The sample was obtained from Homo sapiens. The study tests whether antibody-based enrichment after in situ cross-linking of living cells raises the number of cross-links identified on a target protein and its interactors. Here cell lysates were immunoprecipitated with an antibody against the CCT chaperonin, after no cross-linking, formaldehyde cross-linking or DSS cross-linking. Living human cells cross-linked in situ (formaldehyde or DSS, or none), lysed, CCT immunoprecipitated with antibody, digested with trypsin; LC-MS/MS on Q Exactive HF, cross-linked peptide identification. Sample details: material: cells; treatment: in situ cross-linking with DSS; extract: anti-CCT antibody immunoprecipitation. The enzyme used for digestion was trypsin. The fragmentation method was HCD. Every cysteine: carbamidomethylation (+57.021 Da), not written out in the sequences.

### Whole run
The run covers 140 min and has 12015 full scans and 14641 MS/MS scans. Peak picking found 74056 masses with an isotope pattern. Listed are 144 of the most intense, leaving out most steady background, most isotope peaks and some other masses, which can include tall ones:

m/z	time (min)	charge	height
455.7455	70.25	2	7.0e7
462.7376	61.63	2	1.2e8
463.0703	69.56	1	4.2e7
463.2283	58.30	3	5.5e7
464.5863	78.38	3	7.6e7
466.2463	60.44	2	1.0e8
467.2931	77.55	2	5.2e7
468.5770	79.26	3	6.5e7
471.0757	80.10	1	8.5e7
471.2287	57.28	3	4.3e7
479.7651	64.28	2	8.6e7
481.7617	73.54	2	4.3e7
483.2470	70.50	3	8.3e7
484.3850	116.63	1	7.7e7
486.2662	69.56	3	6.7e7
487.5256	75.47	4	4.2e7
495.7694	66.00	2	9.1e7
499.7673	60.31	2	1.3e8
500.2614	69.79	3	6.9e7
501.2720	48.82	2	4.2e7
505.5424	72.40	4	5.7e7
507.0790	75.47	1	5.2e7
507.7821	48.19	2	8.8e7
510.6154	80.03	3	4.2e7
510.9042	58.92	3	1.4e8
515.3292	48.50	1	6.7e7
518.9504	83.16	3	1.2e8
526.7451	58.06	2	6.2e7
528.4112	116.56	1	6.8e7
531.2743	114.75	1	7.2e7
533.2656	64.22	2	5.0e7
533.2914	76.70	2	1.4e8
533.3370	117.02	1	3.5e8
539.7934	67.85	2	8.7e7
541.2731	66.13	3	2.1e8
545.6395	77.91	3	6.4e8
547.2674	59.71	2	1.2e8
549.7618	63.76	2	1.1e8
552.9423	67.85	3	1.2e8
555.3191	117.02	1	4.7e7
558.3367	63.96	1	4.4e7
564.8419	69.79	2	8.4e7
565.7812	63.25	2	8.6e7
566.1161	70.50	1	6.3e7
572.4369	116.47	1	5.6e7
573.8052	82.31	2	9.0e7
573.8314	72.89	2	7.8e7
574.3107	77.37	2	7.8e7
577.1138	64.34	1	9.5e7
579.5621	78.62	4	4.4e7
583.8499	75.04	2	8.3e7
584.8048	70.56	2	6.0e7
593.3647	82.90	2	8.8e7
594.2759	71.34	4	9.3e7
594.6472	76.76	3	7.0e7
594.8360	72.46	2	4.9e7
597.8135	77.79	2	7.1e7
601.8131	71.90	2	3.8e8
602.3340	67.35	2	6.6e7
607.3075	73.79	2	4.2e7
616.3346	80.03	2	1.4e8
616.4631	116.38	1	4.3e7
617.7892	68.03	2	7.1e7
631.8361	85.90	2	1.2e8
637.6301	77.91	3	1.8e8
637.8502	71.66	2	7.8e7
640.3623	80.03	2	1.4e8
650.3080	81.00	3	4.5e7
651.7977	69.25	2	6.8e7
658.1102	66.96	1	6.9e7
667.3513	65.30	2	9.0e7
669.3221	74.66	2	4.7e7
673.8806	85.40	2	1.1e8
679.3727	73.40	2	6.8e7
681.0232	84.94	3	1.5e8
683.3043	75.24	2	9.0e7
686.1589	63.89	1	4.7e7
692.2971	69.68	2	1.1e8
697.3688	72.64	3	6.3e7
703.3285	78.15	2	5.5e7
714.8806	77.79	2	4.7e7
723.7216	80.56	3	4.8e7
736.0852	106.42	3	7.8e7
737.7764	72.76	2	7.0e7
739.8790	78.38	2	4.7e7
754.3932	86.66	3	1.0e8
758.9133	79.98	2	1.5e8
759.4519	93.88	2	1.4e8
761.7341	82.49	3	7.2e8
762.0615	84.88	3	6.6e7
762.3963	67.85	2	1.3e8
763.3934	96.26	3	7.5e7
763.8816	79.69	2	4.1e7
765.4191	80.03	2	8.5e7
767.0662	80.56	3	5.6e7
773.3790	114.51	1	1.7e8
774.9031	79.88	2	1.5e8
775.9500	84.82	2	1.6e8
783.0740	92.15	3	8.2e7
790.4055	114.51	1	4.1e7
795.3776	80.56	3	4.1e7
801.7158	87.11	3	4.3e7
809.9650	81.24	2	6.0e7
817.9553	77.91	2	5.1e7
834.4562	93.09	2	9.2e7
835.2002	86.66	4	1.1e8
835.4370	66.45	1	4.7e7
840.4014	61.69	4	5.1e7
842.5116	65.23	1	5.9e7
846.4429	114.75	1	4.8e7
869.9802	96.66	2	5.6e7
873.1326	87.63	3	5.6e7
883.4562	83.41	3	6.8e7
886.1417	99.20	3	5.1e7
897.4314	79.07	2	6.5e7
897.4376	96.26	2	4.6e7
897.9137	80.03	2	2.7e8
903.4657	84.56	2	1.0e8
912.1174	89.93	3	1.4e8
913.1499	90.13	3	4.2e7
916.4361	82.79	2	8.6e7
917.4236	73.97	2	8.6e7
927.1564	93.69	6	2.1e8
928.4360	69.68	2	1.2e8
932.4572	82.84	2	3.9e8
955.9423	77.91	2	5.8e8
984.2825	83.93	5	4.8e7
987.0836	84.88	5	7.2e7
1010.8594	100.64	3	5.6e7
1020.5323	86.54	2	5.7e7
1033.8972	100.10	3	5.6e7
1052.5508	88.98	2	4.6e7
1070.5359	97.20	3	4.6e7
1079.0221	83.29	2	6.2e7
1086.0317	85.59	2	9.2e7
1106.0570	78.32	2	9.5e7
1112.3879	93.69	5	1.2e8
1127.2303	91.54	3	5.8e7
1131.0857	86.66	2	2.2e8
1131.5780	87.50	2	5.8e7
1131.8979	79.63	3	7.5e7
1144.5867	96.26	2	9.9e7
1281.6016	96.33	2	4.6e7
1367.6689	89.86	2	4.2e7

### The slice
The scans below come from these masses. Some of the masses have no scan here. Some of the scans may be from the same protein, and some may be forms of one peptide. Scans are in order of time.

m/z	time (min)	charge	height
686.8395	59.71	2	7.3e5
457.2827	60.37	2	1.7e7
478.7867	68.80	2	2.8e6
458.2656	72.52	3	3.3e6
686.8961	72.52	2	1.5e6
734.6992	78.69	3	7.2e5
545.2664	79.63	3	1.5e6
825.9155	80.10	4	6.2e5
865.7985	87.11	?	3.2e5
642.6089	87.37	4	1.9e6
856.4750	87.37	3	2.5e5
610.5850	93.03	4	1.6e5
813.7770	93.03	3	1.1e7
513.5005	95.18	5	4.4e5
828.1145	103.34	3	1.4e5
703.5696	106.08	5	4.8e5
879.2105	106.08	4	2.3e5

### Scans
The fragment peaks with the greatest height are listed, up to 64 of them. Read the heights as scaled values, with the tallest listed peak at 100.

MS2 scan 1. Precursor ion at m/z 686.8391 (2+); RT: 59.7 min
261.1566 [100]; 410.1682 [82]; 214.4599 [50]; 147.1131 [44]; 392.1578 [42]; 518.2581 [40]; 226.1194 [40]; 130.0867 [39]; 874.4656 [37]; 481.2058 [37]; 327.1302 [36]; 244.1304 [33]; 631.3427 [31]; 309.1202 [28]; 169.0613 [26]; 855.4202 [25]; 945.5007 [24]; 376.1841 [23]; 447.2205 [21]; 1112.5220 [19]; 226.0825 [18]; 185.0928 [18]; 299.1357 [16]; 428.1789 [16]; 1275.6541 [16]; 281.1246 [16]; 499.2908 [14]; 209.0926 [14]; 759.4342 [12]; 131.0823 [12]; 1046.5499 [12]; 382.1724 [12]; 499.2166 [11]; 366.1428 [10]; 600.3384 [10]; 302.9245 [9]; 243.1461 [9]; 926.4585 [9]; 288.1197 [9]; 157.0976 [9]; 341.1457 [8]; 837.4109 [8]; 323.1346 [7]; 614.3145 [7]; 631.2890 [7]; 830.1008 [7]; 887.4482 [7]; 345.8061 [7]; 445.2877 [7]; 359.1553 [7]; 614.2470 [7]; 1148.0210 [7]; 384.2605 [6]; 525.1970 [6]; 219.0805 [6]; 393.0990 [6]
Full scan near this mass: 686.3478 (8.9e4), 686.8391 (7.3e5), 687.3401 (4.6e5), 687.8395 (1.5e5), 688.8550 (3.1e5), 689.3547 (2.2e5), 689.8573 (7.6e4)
Ion assignments:
147.11 y1+
261.16 y2+
376.18 y3+
447.22 y4+
518.26 y5+
631.34 y6+
759.43 y7+
874.47 y8+
945.50 y9+
1046.55 y10+
169.06 b2+
226.08 b3+
327.13 b4+
428.18 b5+
499.22 b6+
614.25 b7+
855.42 b9+
926.46 b10+
1112.52 b12+
130.09 y1-NH3+
243.15 y2-H2O+
244.13 y2-NH3+
359.16 y3-NH3+
614.31 y6-NH3+
309.12 b4-H2O+
410.17 b5-H2O+
481.21 b6-H2O+
837.41 b9-H2O+
299.14 a4+
288.12 int. TAD
384.26 int. KIAA
Candidate peptides:
1. AN(-nh3)GTTADKIAADNK | likely
Source protein: Immunoglobulin G-binding protein A (spa, P38507, Staphylococcus aureus), a common contaminant, if the peptide is right

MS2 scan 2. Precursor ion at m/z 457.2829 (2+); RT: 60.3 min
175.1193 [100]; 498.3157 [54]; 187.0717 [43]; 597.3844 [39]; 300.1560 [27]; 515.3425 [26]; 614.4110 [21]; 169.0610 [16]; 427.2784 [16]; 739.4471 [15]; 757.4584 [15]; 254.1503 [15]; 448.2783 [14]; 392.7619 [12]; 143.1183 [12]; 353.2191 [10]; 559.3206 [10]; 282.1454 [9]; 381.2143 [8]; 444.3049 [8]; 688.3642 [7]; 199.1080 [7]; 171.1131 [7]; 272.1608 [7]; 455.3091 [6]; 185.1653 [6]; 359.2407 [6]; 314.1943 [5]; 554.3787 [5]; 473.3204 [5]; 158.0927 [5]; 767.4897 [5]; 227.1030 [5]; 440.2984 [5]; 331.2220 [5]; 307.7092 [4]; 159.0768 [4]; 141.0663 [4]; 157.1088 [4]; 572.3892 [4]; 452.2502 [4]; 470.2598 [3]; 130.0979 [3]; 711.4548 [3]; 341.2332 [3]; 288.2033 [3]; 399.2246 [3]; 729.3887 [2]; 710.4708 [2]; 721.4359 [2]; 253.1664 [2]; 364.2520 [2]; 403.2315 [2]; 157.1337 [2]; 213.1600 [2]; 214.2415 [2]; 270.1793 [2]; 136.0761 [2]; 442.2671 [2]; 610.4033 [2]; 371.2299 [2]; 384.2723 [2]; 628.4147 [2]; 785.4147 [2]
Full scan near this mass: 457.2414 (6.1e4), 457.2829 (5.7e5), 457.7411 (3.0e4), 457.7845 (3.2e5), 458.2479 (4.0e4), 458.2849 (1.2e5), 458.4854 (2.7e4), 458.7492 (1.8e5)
Ion assignments:
175.12 y1+
331.22 y2+
444.30 y3+
515.34 y4+
614.41 y5+
307.71 y5++
364.25 y6++
392.76 y7++
187.07 b2+
300.16 b3+
399.22 b4+
470.26 b5+
739.45 b7+
157.11 y1-H2O+
158.09 y1-NH3+
314.19 y2-NH3+
427.28 y3-NH3+
498.32 y4-NH3+
597.38 y5-NH3+
710.47 y6-NH3+
767.49 y7-NH3+
169.06 b2-H2O+
282.15 b3-H2O+
381.21 b4-H2O+
452.25 b5-H2O+
721.44 b7-H2O+
159.08 a2+
272.16 a3+
371.23 a4+
442.27 a5+
711.45 a7+
448.28 precursor-H2O++
143.12 int. GI-CO
171.11 int. GI
185.17 int. IV-CO
213.16 int. IV
270.18 int. GIV
341.23 int. ALR
440.30 int. VALR
Candidate peptides:
1. EGIVALRR | near certain
Source protein: T-complex protein 1 subunit zeta (CCT6A, P40227)

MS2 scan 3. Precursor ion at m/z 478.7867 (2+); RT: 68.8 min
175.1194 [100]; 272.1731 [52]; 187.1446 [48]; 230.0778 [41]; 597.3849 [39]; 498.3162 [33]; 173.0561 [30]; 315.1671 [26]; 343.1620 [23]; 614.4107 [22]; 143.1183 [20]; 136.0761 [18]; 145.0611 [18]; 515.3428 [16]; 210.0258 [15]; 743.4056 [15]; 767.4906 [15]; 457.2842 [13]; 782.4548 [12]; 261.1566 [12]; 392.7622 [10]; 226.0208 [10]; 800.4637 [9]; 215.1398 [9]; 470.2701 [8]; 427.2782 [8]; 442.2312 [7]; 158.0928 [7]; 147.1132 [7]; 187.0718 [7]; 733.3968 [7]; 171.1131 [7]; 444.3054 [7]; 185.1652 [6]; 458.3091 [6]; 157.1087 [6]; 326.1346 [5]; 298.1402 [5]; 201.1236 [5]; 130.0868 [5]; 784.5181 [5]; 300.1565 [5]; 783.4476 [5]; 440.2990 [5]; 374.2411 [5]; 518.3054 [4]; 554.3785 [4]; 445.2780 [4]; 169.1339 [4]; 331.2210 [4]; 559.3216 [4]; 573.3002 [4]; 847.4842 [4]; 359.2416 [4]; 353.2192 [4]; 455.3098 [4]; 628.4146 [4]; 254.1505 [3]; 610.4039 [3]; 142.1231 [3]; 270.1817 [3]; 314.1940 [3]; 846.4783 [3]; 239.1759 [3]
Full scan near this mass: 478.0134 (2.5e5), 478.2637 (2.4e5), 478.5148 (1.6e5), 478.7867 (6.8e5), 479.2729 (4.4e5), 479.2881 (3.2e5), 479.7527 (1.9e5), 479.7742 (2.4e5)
Relative to scan 2, the neutral mass is about 43.01 Da heavier. Recurring here: scan 2's y1+, y2+, y3+, y4+, y5+ and y7++. Moved by the same mass: that scan's b2+ to 230.08, b3+ to 343.16, b4+ to 442.23, b7+ to 782.45.
Ion assignments:
175.12 y1+
331.22 y2+
444.31 y3+
515.34 y4+
614.41 y5+
784.52 y7+
392.76 y7++
173.06 b1+
230.08 b2+
343.16 b3+
442.23 b4+
782.45 b7+
157.11 y1-H2O+
158.09 y1-NH3+
314.19 y2-NH3+
427.28 y3-NH3+
498.32 y4-NH3+
597.38 y5-NH3+
767.49 y7-NH3+
145.06 a1+
315.17 a3+
470.27 precursor-NH3++
143.12 int. GI-CO
171.11 int. GI
270.18 int. GIV
440.30 int. VALR
Candidate peptides:
1. (carb)-EGIVALRR | very likely
Source protein: T-complex protein 1 subunit zeta (CCT6A, P40227)

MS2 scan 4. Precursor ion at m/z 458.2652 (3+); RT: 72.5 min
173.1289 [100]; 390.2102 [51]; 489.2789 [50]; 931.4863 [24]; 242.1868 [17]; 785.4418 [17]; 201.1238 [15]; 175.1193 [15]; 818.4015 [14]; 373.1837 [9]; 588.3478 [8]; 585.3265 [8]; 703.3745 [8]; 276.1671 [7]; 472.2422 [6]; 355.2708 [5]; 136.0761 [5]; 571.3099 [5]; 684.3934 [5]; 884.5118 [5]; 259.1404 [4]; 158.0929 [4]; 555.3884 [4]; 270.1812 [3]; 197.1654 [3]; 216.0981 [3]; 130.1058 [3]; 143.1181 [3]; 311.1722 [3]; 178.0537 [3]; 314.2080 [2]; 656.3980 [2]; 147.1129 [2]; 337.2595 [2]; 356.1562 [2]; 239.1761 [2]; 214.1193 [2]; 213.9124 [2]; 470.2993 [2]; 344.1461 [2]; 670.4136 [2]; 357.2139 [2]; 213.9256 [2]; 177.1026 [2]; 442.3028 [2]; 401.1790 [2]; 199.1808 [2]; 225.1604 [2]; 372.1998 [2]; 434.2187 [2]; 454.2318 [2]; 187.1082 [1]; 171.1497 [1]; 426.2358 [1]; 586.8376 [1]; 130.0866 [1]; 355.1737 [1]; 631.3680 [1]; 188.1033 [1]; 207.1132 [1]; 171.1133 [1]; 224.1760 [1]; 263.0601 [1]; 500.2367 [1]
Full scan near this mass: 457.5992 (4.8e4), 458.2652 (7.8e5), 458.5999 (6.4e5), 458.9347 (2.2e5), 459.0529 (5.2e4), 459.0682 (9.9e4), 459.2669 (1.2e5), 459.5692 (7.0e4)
Ion assignments:
175.12 y1+
276.17 y2+
390.21 y3+
489.28 y4+
588.35 y5+
703.37 y6+
818.40 y7+
931.49 y8+
586.84 y10++
201.12 b2+
314.21 b3+
442.30 b4+
555.39 b5+
670.41 b6+
785.44 b7+
884.51 b8+
158.09 y1-NH3+
259.14 y2-NH3+
372.20 y3-H2O+
373.18 y3-NH3+
173.13 a2+
188.10 int. NT-CO
214.12 int. VN
216.10 int. NT
242.19 int. LK
344.15 int. IDD
355.27 int. ILK
357.21 int. KID
470.30 int. LKID
472.24 int. KIDD
Candidate peptides:
1. SILKIDDVVNTR | near certain
Source protein: T-complex protein 1 subunit delta (CCT4, P50991)

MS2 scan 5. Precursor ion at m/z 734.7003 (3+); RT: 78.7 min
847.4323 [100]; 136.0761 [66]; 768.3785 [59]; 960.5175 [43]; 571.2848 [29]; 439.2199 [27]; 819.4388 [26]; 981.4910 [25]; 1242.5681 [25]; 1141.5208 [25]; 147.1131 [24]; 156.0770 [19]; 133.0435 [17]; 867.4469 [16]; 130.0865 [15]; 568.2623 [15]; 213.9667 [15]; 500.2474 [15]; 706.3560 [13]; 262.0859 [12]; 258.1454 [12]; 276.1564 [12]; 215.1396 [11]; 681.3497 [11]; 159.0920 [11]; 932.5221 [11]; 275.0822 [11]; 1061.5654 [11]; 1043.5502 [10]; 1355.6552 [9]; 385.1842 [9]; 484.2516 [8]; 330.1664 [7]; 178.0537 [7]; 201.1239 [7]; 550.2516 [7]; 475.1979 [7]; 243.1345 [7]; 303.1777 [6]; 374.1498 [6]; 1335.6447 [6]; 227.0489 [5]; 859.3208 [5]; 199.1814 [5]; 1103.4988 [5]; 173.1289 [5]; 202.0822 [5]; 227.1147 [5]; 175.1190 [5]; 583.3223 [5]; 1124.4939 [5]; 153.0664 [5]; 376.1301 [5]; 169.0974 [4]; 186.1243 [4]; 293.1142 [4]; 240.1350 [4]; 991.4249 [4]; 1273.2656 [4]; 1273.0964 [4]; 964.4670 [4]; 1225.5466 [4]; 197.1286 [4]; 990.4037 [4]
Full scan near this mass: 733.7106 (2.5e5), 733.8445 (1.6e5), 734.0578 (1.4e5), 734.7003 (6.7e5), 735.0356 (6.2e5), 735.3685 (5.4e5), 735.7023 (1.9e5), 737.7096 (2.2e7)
Ion assignments:
147.11 y1+
276.16 y2+
439.22 y3+
568.26 y4+
681.35 y5+
768.38 y6+
867.45 y7+
981.49 y8+
1141.52 y9+
1242.57 y10+
1355.66 y11+
500.25 b4+
571.28 b5+
847.43 b7+
960.52 b8+
1061.57 b9+
1335.64 b11+
130.09 y1-NH3+
258.15 y2-H2O+
550.25 y4-H2O+
964.47 y8-NH3+
1124.49 y9-NH3+
1225.55 y10-NH3+
1043.55 b9-H2O+
819.44 a7+
932.52 a8+
173.13 int. SL-CO
197.13 int. LT-H2O
201.12 int. SL
215.14 int. LT
243.13 int. LE
262.09 int. TC
275.08 int. CN
293.11 int. EY
330.17 int. SLE
374.15 int. CNV
376.13 int. TCN
475.20 int. TCNV
133.04 C(cam) immonium
136.08 Y immonium
Candidate peptides:
1. RVEDAYILTCNVSLEYEK | near certain
Source protein: T-complex protein 1 subunit zeta (CCT6A, P40227)

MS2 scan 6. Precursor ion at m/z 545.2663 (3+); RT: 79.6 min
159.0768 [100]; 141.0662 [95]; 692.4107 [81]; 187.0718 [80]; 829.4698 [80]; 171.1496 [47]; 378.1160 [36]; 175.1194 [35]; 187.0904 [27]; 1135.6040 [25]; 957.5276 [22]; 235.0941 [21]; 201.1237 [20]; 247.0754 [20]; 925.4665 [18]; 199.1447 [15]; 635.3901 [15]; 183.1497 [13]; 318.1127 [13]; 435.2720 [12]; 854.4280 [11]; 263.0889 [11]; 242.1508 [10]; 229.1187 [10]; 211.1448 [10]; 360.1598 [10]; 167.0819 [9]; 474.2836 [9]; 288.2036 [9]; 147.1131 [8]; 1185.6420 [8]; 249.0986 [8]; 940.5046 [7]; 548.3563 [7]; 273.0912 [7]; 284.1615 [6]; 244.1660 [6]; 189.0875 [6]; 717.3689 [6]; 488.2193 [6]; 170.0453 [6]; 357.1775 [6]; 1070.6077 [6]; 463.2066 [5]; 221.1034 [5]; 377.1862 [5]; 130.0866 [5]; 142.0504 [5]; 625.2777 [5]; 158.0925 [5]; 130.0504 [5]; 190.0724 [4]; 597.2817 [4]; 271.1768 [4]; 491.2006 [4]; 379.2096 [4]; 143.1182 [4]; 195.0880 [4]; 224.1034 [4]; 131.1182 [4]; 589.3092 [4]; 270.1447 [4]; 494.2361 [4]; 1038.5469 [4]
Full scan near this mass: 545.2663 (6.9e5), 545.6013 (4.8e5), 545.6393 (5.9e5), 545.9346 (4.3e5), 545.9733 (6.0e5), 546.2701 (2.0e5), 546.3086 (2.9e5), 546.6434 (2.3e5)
Ion assignments:
175.12 y1+
288.20 y2+
435.27 y3+
548.36 y4+
635.39 y5+
692.41 y6+
829.47 y7+
957.53 y8+
1070.61 y9+
1185.64 y10+
187.07 b2+
318.11 b3+
158.09 y1-NH3+
271.18 y2-NH3+
940.50 y8-NH3+
491.20 b9-H2O++
159.08 a2+
195.09 int. HG
201.12 int. SL
229.12 int. DL
235.09 int. MM-CO
242.15 int. LQ
247.08 int. MD
263.09 int. MM
357.18 int. DLQ
360.16 int. MDL
378.12 int. MMD
379.21 int. LQH
488.22 int. MDLQ
494.24 int. DLQH
Candidate peptides:
1. GEMMDLQHGSLFLR | near certain
Source protein: L-lactate dehydrogenase A chain (LDHA, P00338)

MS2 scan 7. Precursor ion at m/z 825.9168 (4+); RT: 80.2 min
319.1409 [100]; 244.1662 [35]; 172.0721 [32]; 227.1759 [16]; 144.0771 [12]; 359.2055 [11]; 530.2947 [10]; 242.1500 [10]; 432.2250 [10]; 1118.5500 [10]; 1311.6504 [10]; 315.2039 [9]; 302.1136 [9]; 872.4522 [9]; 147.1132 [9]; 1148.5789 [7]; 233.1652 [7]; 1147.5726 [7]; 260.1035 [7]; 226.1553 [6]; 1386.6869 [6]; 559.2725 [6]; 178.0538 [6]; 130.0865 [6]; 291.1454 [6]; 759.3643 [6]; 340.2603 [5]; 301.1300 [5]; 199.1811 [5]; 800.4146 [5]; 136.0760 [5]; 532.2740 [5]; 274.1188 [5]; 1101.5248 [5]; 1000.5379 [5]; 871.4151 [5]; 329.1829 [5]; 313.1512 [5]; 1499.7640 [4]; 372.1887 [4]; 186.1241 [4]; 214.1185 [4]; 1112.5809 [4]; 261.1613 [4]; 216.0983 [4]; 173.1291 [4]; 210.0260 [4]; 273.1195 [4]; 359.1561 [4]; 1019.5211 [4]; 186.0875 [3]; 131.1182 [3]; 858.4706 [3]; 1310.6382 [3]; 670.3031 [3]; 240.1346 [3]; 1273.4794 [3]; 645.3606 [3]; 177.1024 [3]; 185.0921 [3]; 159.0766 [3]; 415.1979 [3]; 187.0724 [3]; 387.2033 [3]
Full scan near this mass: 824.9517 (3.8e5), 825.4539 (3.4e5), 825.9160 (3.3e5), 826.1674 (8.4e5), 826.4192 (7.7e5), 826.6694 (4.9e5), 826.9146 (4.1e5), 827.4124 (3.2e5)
Ion assignments:
147.11 y1+
244.17 y2+
315.20 y3+
530.29 y5+
759.36 y7+
872.45 y8+
1000.54 y9+
1386.69 y13+
1499.76 y14+
172.07 b2+
319.14 b3+
432.23 b4+
1118.55 b10+
130.09 y1-NH3+
226.16 y2-H2O+
1311.65 y12-H2O+
301.13 b3-H2O+
302.11 b3-NH3+
415.20 b4-NH3+
1101.52 b10-NH3+
144.08 a2+
291.15 a3+
159.08 int. SA
185.09 int. PS
186.09 int. AN
186.12 int. NV-CO
187.07 int. GE
214.12 int. NV
216.10 int. QS
233.17 int. FI-CO
242.15 int. IQ
261.16 int. FI
273.12 int. SAN
313.15 int. PSQ
329.18 int. IQS
359.16 int. KDD
372.19 int. SANV
Candidate peptides:
1. NGFIQSLKDDPSQSANVLGEAQ(deam)KLNDSQAPK | likely
Source protein: Immunoglobulin G-binding protein A (spa, P38507, Staphylococcus aureus), a common contaminant, if the peptide is right

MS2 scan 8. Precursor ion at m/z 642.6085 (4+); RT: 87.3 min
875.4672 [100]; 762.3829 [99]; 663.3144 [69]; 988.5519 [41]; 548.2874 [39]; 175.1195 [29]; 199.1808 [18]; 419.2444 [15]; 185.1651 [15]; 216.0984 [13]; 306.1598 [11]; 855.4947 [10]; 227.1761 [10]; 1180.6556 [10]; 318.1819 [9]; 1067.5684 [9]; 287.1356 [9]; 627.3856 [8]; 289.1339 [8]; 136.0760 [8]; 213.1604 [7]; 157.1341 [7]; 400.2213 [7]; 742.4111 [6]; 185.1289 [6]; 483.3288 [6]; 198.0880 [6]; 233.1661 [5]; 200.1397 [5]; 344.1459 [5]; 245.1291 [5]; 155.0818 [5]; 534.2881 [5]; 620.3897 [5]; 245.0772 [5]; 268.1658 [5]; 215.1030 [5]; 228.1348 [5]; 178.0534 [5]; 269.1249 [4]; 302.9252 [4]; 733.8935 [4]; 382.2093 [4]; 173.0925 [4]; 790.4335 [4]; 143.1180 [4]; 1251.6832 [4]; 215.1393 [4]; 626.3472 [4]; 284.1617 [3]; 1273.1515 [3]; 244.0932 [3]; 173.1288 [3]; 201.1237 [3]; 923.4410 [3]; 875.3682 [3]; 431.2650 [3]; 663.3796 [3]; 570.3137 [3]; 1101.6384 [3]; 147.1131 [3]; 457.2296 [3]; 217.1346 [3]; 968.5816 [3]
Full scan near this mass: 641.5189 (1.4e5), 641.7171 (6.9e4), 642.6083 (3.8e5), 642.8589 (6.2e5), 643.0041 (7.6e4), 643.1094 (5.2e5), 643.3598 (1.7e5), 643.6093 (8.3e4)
Ion assignments:
175.12 y1+
306.16 y2+
419.24 y3+
548.29 y4+
663.31 y5+
762.38 y6+
875.47 y7+
988.55 y8+
1101.64 y9+
483.33 b4+
620.39 b5+
1067.57 b9+
534.29 b9++
1180.66 b10+
1251.68 b11+
626.35 b11++
733.89 b13++
790.43 b14++
289.13 y2-NH3+
742.41 y13-NH3++
233.17 b4-H2O++
155.08 int. AT-H2O
157.13 int. IA-CO
173.09 int. AT
173.13 int. TV-CO
185.13 int. IA
185.17 int. VI-CO
198.09 int. TN-H2O
199.18 int. LL-CO
200.14 int. NI-CO
201.12 int. TV
213.16 int. VI
215.10 int. VD
216.10 int. TN
227.18 int. LL
228.13 int. NI
245.08 int. DE
269.12 int. ATN-H2O
287.14 int. ATN
344.15 int. VDE
400.22 int. IATN
457.23 int. LVDE
Candidate peptides:
1. KQLLHSCTVIATNILLVDEIMR | near certain
Source protein: T-complex protein 1 subunit zeta (CCT6A, P40227) (or a close relative)

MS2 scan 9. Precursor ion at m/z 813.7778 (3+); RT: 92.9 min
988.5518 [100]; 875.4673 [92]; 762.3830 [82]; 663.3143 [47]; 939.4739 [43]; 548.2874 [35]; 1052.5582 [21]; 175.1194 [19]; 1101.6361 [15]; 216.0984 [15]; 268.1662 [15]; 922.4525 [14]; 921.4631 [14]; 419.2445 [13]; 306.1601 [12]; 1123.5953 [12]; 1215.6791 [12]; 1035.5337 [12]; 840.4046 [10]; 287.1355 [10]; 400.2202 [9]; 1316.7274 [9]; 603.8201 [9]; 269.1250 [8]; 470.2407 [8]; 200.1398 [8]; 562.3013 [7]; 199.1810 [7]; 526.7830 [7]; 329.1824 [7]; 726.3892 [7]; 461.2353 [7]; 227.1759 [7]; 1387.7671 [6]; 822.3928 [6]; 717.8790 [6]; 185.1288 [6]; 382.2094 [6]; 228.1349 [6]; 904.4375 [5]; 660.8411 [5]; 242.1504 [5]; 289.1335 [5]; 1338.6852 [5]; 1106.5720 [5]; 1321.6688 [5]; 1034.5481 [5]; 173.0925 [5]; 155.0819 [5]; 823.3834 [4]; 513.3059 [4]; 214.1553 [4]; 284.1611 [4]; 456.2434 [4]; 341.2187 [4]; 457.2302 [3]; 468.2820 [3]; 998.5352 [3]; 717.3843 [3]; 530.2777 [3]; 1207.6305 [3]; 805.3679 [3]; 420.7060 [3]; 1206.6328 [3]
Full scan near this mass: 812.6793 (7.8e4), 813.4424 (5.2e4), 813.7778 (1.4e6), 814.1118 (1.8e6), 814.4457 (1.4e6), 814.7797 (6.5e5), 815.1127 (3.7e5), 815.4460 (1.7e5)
Relative to scan 8, the neutral mass is about 128.09 Da lighter. The peaks in common include that scan's y2+, y3+, y4+, y5+, y6+, y7+, y8+ and y9+. Shifted by that mass, divided by the ion's charge: that scan's b9+ to 939.47 (b8+ here), b9++ to 470.24 (b8++ here), b10+ to 1052.56 (b9+ here), b11+ to 1123.60 (b10+ here), b11++ to 562.30 (b10++ here).
Ion assignments:
175.12 y1+
306.16 y2+
419.24 y3+
548.29 y4+
663.31 y5+
762.38 y6+
875.47 y7+
988.55 y8+
1101.64 y9+
1215.68 y10+
1316.73 y11+
1387.77 y12+
242.15 b2+
840.40 b7+
420.71 b7++
939.47 b8+
470.24 b8++
1052.56 b9+
526.78 b9++
1123.60 b10+
562.30 b10++
1338.69 b12+
726.39 b13++
289.13 y2-NH3+
530.28 y4-H2O+
822.39 b7-H2O+
823.38 b7-NH3+
921.46 b8-H2O+
922.45 b8-NH3+
461.24 b8-H2O++
1034.55 b9-H2O+
1035.53 b9-NH3+
1106.57 b10-NH3+
1206.63 b11-H2O+
603.82 b11-H2O++
1321.67 b12-NH3+
660.84 b12-H2O++
717.38 b13-H2O++
717.88 b13-NH3++
214.16 a2+
155.08 int. AT-H2O
173.09 int. AT
185.13 int. IA
199.18 int. LL-CO
200.14 int. NI-CO
216.10 int. TN
227.18 int. LL
228.13 int. NI
269.13 int. ATN-H2O
287.14 int. ATN
329.18 int. TNI
341.22 int. NIL
400.22 int. IATN
457.23 int. LVDE
1207.63 b11-H2O+ isotope
Candidate peptides:
1. QLLHSCTVIATNILLVDEIMR | near certain
Source protein: T-complex protein 1 subunit zeta (CCT6A, P40227) (or a close relative)

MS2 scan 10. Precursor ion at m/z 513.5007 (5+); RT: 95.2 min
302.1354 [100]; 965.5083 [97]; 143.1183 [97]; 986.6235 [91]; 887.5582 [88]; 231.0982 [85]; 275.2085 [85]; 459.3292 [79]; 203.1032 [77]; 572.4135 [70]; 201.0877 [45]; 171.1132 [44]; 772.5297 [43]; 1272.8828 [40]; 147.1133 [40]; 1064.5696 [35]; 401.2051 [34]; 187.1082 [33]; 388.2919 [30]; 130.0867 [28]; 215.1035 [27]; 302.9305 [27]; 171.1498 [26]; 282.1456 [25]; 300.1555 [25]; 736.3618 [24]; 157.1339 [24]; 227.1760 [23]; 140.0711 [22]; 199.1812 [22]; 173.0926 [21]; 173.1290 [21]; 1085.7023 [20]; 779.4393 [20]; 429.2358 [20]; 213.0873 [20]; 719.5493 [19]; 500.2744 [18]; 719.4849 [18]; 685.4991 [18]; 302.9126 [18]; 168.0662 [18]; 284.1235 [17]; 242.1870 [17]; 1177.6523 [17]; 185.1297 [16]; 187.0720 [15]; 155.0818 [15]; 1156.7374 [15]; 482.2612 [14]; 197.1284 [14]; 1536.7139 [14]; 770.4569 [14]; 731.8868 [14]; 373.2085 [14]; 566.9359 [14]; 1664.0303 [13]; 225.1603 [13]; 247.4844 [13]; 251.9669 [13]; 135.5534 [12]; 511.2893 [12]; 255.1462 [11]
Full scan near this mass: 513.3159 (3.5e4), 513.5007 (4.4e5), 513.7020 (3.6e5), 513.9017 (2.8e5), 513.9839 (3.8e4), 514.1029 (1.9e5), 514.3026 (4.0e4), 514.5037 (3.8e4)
Ion assignments:
147.11 y1+
275.21 y2+
388.29 y3+
459.33 y4+
572.41 y5+
685.50 y6+
772.53 y7+
887.56 y8+
986.62 y9+
1085.70 y10+
1156.74 y11+
779.44 b7+
965.51 b9+
1064.57 b10+
1177.65 b11+
130.09 y1-NH3+
284.12 int. TEA-H2O
300.16 int. LAD
302.14 int. TEA
401.21 int. TEAV
429.24 int. DVLT
Candidate peptides:
1. TKVHAELADVLTEAVVDSILAIKK | near certain
Source protein: T-complex protein 1 subunit zeta (CCT6A, P40227)

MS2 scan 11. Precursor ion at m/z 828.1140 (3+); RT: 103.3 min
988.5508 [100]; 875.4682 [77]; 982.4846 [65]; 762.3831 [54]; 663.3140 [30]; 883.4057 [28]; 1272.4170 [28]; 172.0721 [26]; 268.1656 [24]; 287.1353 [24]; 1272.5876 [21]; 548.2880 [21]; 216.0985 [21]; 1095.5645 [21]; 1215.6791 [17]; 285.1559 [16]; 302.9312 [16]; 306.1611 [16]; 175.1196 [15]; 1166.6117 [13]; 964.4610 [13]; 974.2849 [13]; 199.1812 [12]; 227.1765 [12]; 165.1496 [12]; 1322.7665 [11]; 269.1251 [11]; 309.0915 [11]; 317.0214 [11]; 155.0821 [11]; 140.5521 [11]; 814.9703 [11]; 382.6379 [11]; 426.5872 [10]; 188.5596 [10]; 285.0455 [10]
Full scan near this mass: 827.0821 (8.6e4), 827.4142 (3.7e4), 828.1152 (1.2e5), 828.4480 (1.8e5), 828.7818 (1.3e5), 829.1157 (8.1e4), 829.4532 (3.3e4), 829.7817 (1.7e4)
Relative to scan 9, this peptide measures about 43.01 Da heavier. Shared peaks include that scan's y1+, y2+, y4+, y5+, y6+, y7+, y8+ and y10+. Moved by the same mass: that scan's b2+ to 285.16, b7+ to 883.41, b8+ to 982.48, b9+ to 1095.56, b10+ to 1166.61.
Ion assignments:
175.12 y1+
306.16 y2+
548.29 y4+
663.31 y5+
762.38 y6+
875.47 y7+
988.55 y8+
1215.68 y10+
172.07 b1+
285.16 b2+
883.41 b7+
982.48 b8+
1095.56 b9+
1166.61 b10+
964.46 b8-H2O+
199.18 int. LL-CO
216.10 int. TN
227.18 int. LL
269.13 int. ATN-H2O
287.14 int. ATN
Candidate peptides:
1. (carb)-QLLHSCTVIATNILLVDEIMR | very likely
Source protein: T-complex protein 1 subunit zeta (CCT6A, P40227) (or a close relative)

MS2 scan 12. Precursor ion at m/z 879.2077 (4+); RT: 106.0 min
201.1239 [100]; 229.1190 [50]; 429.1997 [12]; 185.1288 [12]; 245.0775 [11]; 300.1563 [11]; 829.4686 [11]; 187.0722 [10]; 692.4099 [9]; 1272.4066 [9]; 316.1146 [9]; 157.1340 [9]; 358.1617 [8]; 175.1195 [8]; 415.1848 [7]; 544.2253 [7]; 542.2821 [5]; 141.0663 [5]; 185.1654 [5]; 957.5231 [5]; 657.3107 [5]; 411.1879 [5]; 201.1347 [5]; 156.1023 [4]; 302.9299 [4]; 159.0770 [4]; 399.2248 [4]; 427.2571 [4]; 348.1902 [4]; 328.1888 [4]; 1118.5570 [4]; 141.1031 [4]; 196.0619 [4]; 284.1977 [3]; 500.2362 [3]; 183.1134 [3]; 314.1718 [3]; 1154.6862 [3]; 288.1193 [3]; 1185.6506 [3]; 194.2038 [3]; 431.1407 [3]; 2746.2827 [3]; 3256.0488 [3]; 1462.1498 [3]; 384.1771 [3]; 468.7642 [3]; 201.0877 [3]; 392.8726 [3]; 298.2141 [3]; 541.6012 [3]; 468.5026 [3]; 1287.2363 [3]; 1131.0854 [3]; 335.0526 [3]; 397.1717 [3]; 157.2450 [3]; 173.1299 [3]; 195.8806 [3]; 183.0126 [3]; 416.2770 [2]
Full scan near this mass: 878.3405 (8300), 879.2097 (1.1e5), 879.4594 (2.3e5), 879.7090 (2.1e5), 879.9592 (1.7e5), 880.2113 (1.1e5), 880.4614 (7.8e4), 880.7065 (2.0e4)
Compared with scan 6, the neutral mass is about 1880.02 Da heavier. Shared peaks include that scan's y1+, y6+, y7+, y8+ and y10+.
Ion assignments:
175.12 y1+
692.41 y6+
829.47 y7+
957.52 y8+
1185.65 y10+
229.12 b2+
300.16 b3+
415.18 b4+
544.23 b5+
657.31 b6+
397.17 b4-H2O+
201.12 a2+
157.13 int. LA-CO
159.08 int. AD-CO
185.13 int. LA
187.07 int. AD
245.08 int. DE
284.20 int. ALV
298.21 int. LAL
314.17 int. ELA
316.11 int. ADE
328.19 int. LVD
348.19 int. SLF
358.16 int. DEL
399.22 int. ALVD
427.26 int. ELAL
429.20 int. LADE
Candidate peptides:
1. DLADELALVDVIEDKLKGEMMDLQHGSLFLR | very likely
Source protein: L-lactate dehydrogenase A chain (LDHA, P00338)

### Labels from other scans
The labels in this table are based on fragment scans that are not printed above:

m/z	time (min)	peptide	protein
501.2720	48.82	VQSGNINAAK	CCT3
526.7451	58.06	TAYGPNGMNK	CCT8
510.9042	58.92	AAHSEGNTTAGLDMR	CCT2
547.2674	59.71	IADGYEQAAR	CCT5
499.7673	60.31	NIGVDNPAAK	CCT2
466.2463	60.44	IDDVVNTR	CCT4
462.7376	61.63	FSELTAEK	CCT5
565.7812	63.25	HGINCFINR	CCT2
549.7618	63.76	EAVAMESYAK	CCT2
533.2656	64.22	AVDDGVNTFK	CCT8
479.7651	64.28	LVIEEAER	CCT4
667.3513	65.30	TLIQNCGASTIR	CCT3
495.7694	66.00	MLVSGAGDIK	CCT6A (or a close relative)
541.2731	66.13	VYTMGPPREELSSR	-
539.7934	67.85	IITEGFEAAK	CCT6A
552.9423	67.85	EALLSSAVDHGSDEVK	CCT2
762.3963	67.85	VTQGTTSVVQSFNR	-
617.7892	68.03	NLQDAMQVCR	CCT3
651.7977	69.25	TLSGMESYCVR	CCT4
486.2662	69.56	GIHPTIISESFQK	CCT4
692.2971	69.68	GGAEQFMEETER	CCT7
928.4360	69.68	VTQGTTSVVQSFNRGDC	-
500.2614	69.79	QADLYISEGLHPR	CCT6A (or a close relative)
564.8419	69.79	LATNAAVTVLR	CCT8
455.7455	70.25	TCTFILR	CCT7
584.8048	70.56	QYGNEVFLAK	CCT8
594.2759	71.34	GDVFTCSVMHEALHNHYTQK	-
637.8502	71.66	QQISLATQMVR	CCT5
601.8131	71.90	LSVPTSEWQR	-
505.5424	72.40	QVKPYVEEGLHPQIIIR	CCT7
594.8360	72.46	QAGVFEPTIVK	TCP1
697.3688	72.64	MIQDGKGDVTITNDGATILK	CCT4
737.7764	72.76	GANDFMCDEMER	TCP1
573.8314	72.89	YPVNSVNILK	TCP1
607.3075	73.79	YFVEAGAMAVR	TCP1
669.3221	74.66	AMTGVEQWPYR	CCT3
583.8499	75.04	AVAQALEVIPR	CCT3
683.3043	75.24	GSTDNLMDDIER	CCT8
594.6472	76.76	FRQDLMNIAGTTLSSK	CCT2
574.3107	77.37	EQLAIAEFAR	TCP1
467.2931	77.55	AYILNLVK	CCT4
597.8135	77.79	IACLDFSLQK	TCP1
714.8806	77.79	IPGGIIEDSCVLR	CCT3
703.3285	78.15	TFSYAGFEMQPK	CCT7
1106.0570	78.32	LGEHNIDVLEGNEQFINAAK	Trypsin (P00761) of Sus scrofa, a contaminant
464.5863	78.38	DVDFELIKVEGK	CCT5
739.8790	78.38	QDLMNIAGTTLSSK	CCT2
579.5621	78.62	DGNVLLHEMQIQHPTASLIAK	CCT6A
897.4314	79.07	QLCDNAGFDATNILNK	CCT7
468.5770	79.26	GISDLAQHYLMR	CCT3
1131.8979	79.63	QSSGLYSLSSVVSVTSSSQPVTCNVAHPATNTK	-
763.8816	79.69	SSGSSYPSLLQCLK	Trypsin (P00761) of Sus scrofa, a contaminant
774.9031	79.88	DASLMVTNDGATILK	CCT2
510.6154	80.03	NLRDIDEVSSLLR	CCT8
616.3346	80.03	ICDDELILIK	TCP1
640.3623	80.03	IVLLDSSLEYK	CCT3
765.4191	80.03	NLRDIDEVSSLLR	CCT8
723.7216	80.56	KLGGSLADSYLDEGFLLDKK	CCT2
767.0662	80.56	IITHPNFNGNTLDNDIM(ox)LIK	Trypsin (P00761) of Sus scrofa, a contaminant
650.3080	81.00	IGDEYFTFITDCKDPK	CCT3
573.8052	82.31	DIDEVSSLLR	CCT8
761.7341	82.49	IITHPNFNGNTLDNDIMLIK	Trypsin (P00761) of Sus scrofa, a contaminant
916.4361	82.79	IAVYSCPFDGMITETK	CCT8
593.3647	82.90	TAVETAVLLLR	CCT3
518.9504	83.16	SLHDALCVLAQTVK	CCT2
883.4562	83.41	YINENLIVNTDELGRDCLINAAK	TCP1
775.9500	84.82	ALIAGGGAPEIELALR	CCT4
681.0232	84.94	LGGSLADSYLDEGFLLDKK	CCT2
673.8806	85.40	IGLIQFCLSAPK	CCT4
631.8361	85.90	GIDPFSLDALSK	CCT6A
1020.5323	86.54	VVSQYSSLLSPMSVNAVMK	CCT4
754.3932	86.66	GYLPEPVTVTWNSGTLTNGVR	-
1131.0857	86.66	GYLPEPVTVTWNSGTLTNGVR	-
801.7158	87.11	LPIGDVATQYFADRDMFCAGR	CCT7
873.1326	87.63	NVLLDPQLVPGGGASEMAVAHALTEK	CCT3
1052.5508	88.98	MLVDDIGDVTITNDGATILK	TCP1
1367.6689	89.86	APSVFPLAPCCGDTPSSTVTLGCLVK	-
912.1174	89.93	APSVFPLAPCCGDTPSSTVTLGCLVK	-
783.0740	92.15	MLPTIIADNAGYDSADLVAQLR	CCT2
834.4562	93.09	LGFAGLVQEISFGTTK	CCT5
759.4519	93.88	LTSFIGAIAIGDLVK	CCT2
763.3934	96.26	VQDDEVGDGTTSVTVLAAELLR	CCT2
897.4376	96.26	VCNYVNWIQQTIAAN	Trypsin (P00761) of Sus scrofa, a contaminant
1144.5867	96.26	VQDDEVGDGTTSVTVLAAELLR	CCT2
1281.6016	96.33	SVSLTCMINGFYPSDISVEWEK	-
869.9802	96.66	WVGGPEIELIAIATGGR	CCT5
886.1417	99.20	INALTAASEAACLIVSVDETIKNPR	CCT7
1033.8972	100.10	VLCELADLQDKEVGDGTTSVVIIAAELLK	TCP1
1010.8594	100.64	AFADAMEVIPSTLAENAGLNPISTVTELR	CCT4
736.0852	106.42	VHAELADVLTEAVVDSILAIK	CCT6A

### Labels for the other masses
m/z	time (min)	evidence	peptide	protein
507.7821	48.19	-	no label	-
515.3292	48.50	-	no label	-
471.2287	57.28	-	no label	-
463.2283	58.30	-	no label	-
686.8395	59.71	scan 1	AN(-nh3)GTTADKIAADNK (uncertain)	spa of Staphylococcus aureus, a contaminant, if the peptide is right
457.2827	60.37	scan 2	EGIVALRR	CCT6A
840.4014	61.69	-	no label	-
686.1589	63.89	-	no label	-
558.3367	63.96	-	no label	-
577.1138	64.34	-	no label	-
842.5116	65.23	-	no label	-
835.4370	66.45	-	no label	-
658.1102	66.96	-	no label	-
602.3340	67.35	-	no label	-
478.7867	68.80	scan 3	(carb)-EGIVALRR	CCT6A
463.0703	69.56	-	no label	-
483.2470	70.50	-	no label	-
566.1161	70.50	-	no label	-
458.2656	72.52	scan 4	SILKIDDVVNTR	CCT4
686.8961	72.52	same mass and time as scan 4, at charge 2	SILKIDDVVNTR	CCT4
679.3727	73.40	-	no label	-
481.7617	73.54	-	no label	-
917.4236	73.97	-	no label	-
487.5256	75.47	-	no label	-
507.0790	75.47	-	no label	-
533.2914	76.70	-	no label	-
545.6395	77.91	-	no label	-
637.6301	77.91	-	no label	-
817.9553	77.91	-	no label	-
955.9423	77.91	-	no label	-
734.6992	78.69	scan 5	RVEDAYILTCNVSLEYEK	CCT6A
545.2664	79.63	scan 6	GEMMDLQHGSLFLR	LDHA
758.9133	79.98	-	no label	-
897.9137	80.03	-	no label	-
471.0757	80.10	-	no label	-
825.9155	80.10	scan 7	NGFIQSLKDDPSQSANVLGEAQ(deam)KLNDSQAPK (uncertain)	spa of Staphylococcus aureus, a contaminant, if the peptide is right
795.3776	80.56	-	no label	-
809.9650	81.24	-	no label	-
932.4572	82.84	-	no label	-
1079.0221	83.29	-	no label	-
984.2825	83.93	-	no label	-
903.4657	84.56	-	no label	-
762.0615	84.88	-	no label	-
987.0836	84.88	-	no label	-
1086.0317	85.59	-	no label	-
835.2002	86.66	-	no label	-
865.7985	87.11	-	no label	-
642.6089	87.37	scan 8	KQLLHSCTVIATNILLVDEIMR	CCT6A (or a close relative)
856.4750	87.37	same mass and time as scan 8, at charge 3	KQLLHSCTVIATNILLVDEIMR	CCT6A (or a close relative)
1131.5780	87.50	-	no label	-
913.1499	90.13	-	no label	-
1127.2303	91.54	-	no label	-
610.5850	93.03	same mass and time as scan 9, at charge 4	QLLHSCTVIATNILLVDEIMR	CCT6A (or a close relative)
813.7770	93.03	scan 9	QLLHSCTVIATNILLVDEIMR	CCT6A (or a close relative)
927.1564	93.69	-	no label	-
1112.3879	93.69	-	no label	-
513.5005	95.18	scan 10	TKVHAELADVLTEAVVDSILAIKK	CCT6A
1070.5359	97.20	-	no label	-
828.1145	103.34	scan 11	(carb)-QLLHSCTVIATNILLVDEIMR	CCT6A (or a close relative)
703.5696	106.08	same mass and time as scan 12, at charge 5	DLADELALVDVIEDKLKGEMMDLQHGSLFLR	LDHA
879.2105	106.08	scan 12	DLADELALVDVIEDKLKGEMMDLQHGSLFLR	LDHA
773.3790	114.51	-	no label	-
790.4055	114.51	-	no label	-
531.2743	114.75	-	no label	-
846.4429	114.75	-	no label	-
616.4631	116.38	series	likely a PEG-type polymer or detergent, one of a series with steps of C2H4O	-
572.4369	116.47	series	likely a PEG-type polymer or detergent, one of a series with steps of C2H4O	-
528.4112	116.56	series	likely a PEG-type polymer or detergent, one of a series with steps of C2H4O	-
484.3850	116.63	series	likely a PEG-type polymer or detergent, one of a series with steps of C2H4O	-
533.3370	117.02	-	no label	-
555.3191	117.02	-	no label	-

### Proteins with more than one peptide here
- Scans 2, 3, 5, 8, 9, 10 and 11: 5 peptides of T-complex protein 1 subunit zeta (CCT6A, P40227). These scans cover residues 158-181, 224-241, 308-315 and 502-523 of its 531 residues. 2 of the peptides could also come from a close relative.
- Scans 6 and 12: 2 peptides of L-lactate dehydrogenase A chain (LDHA, P00338). These scans cover residues 43-73 of its 332 residues.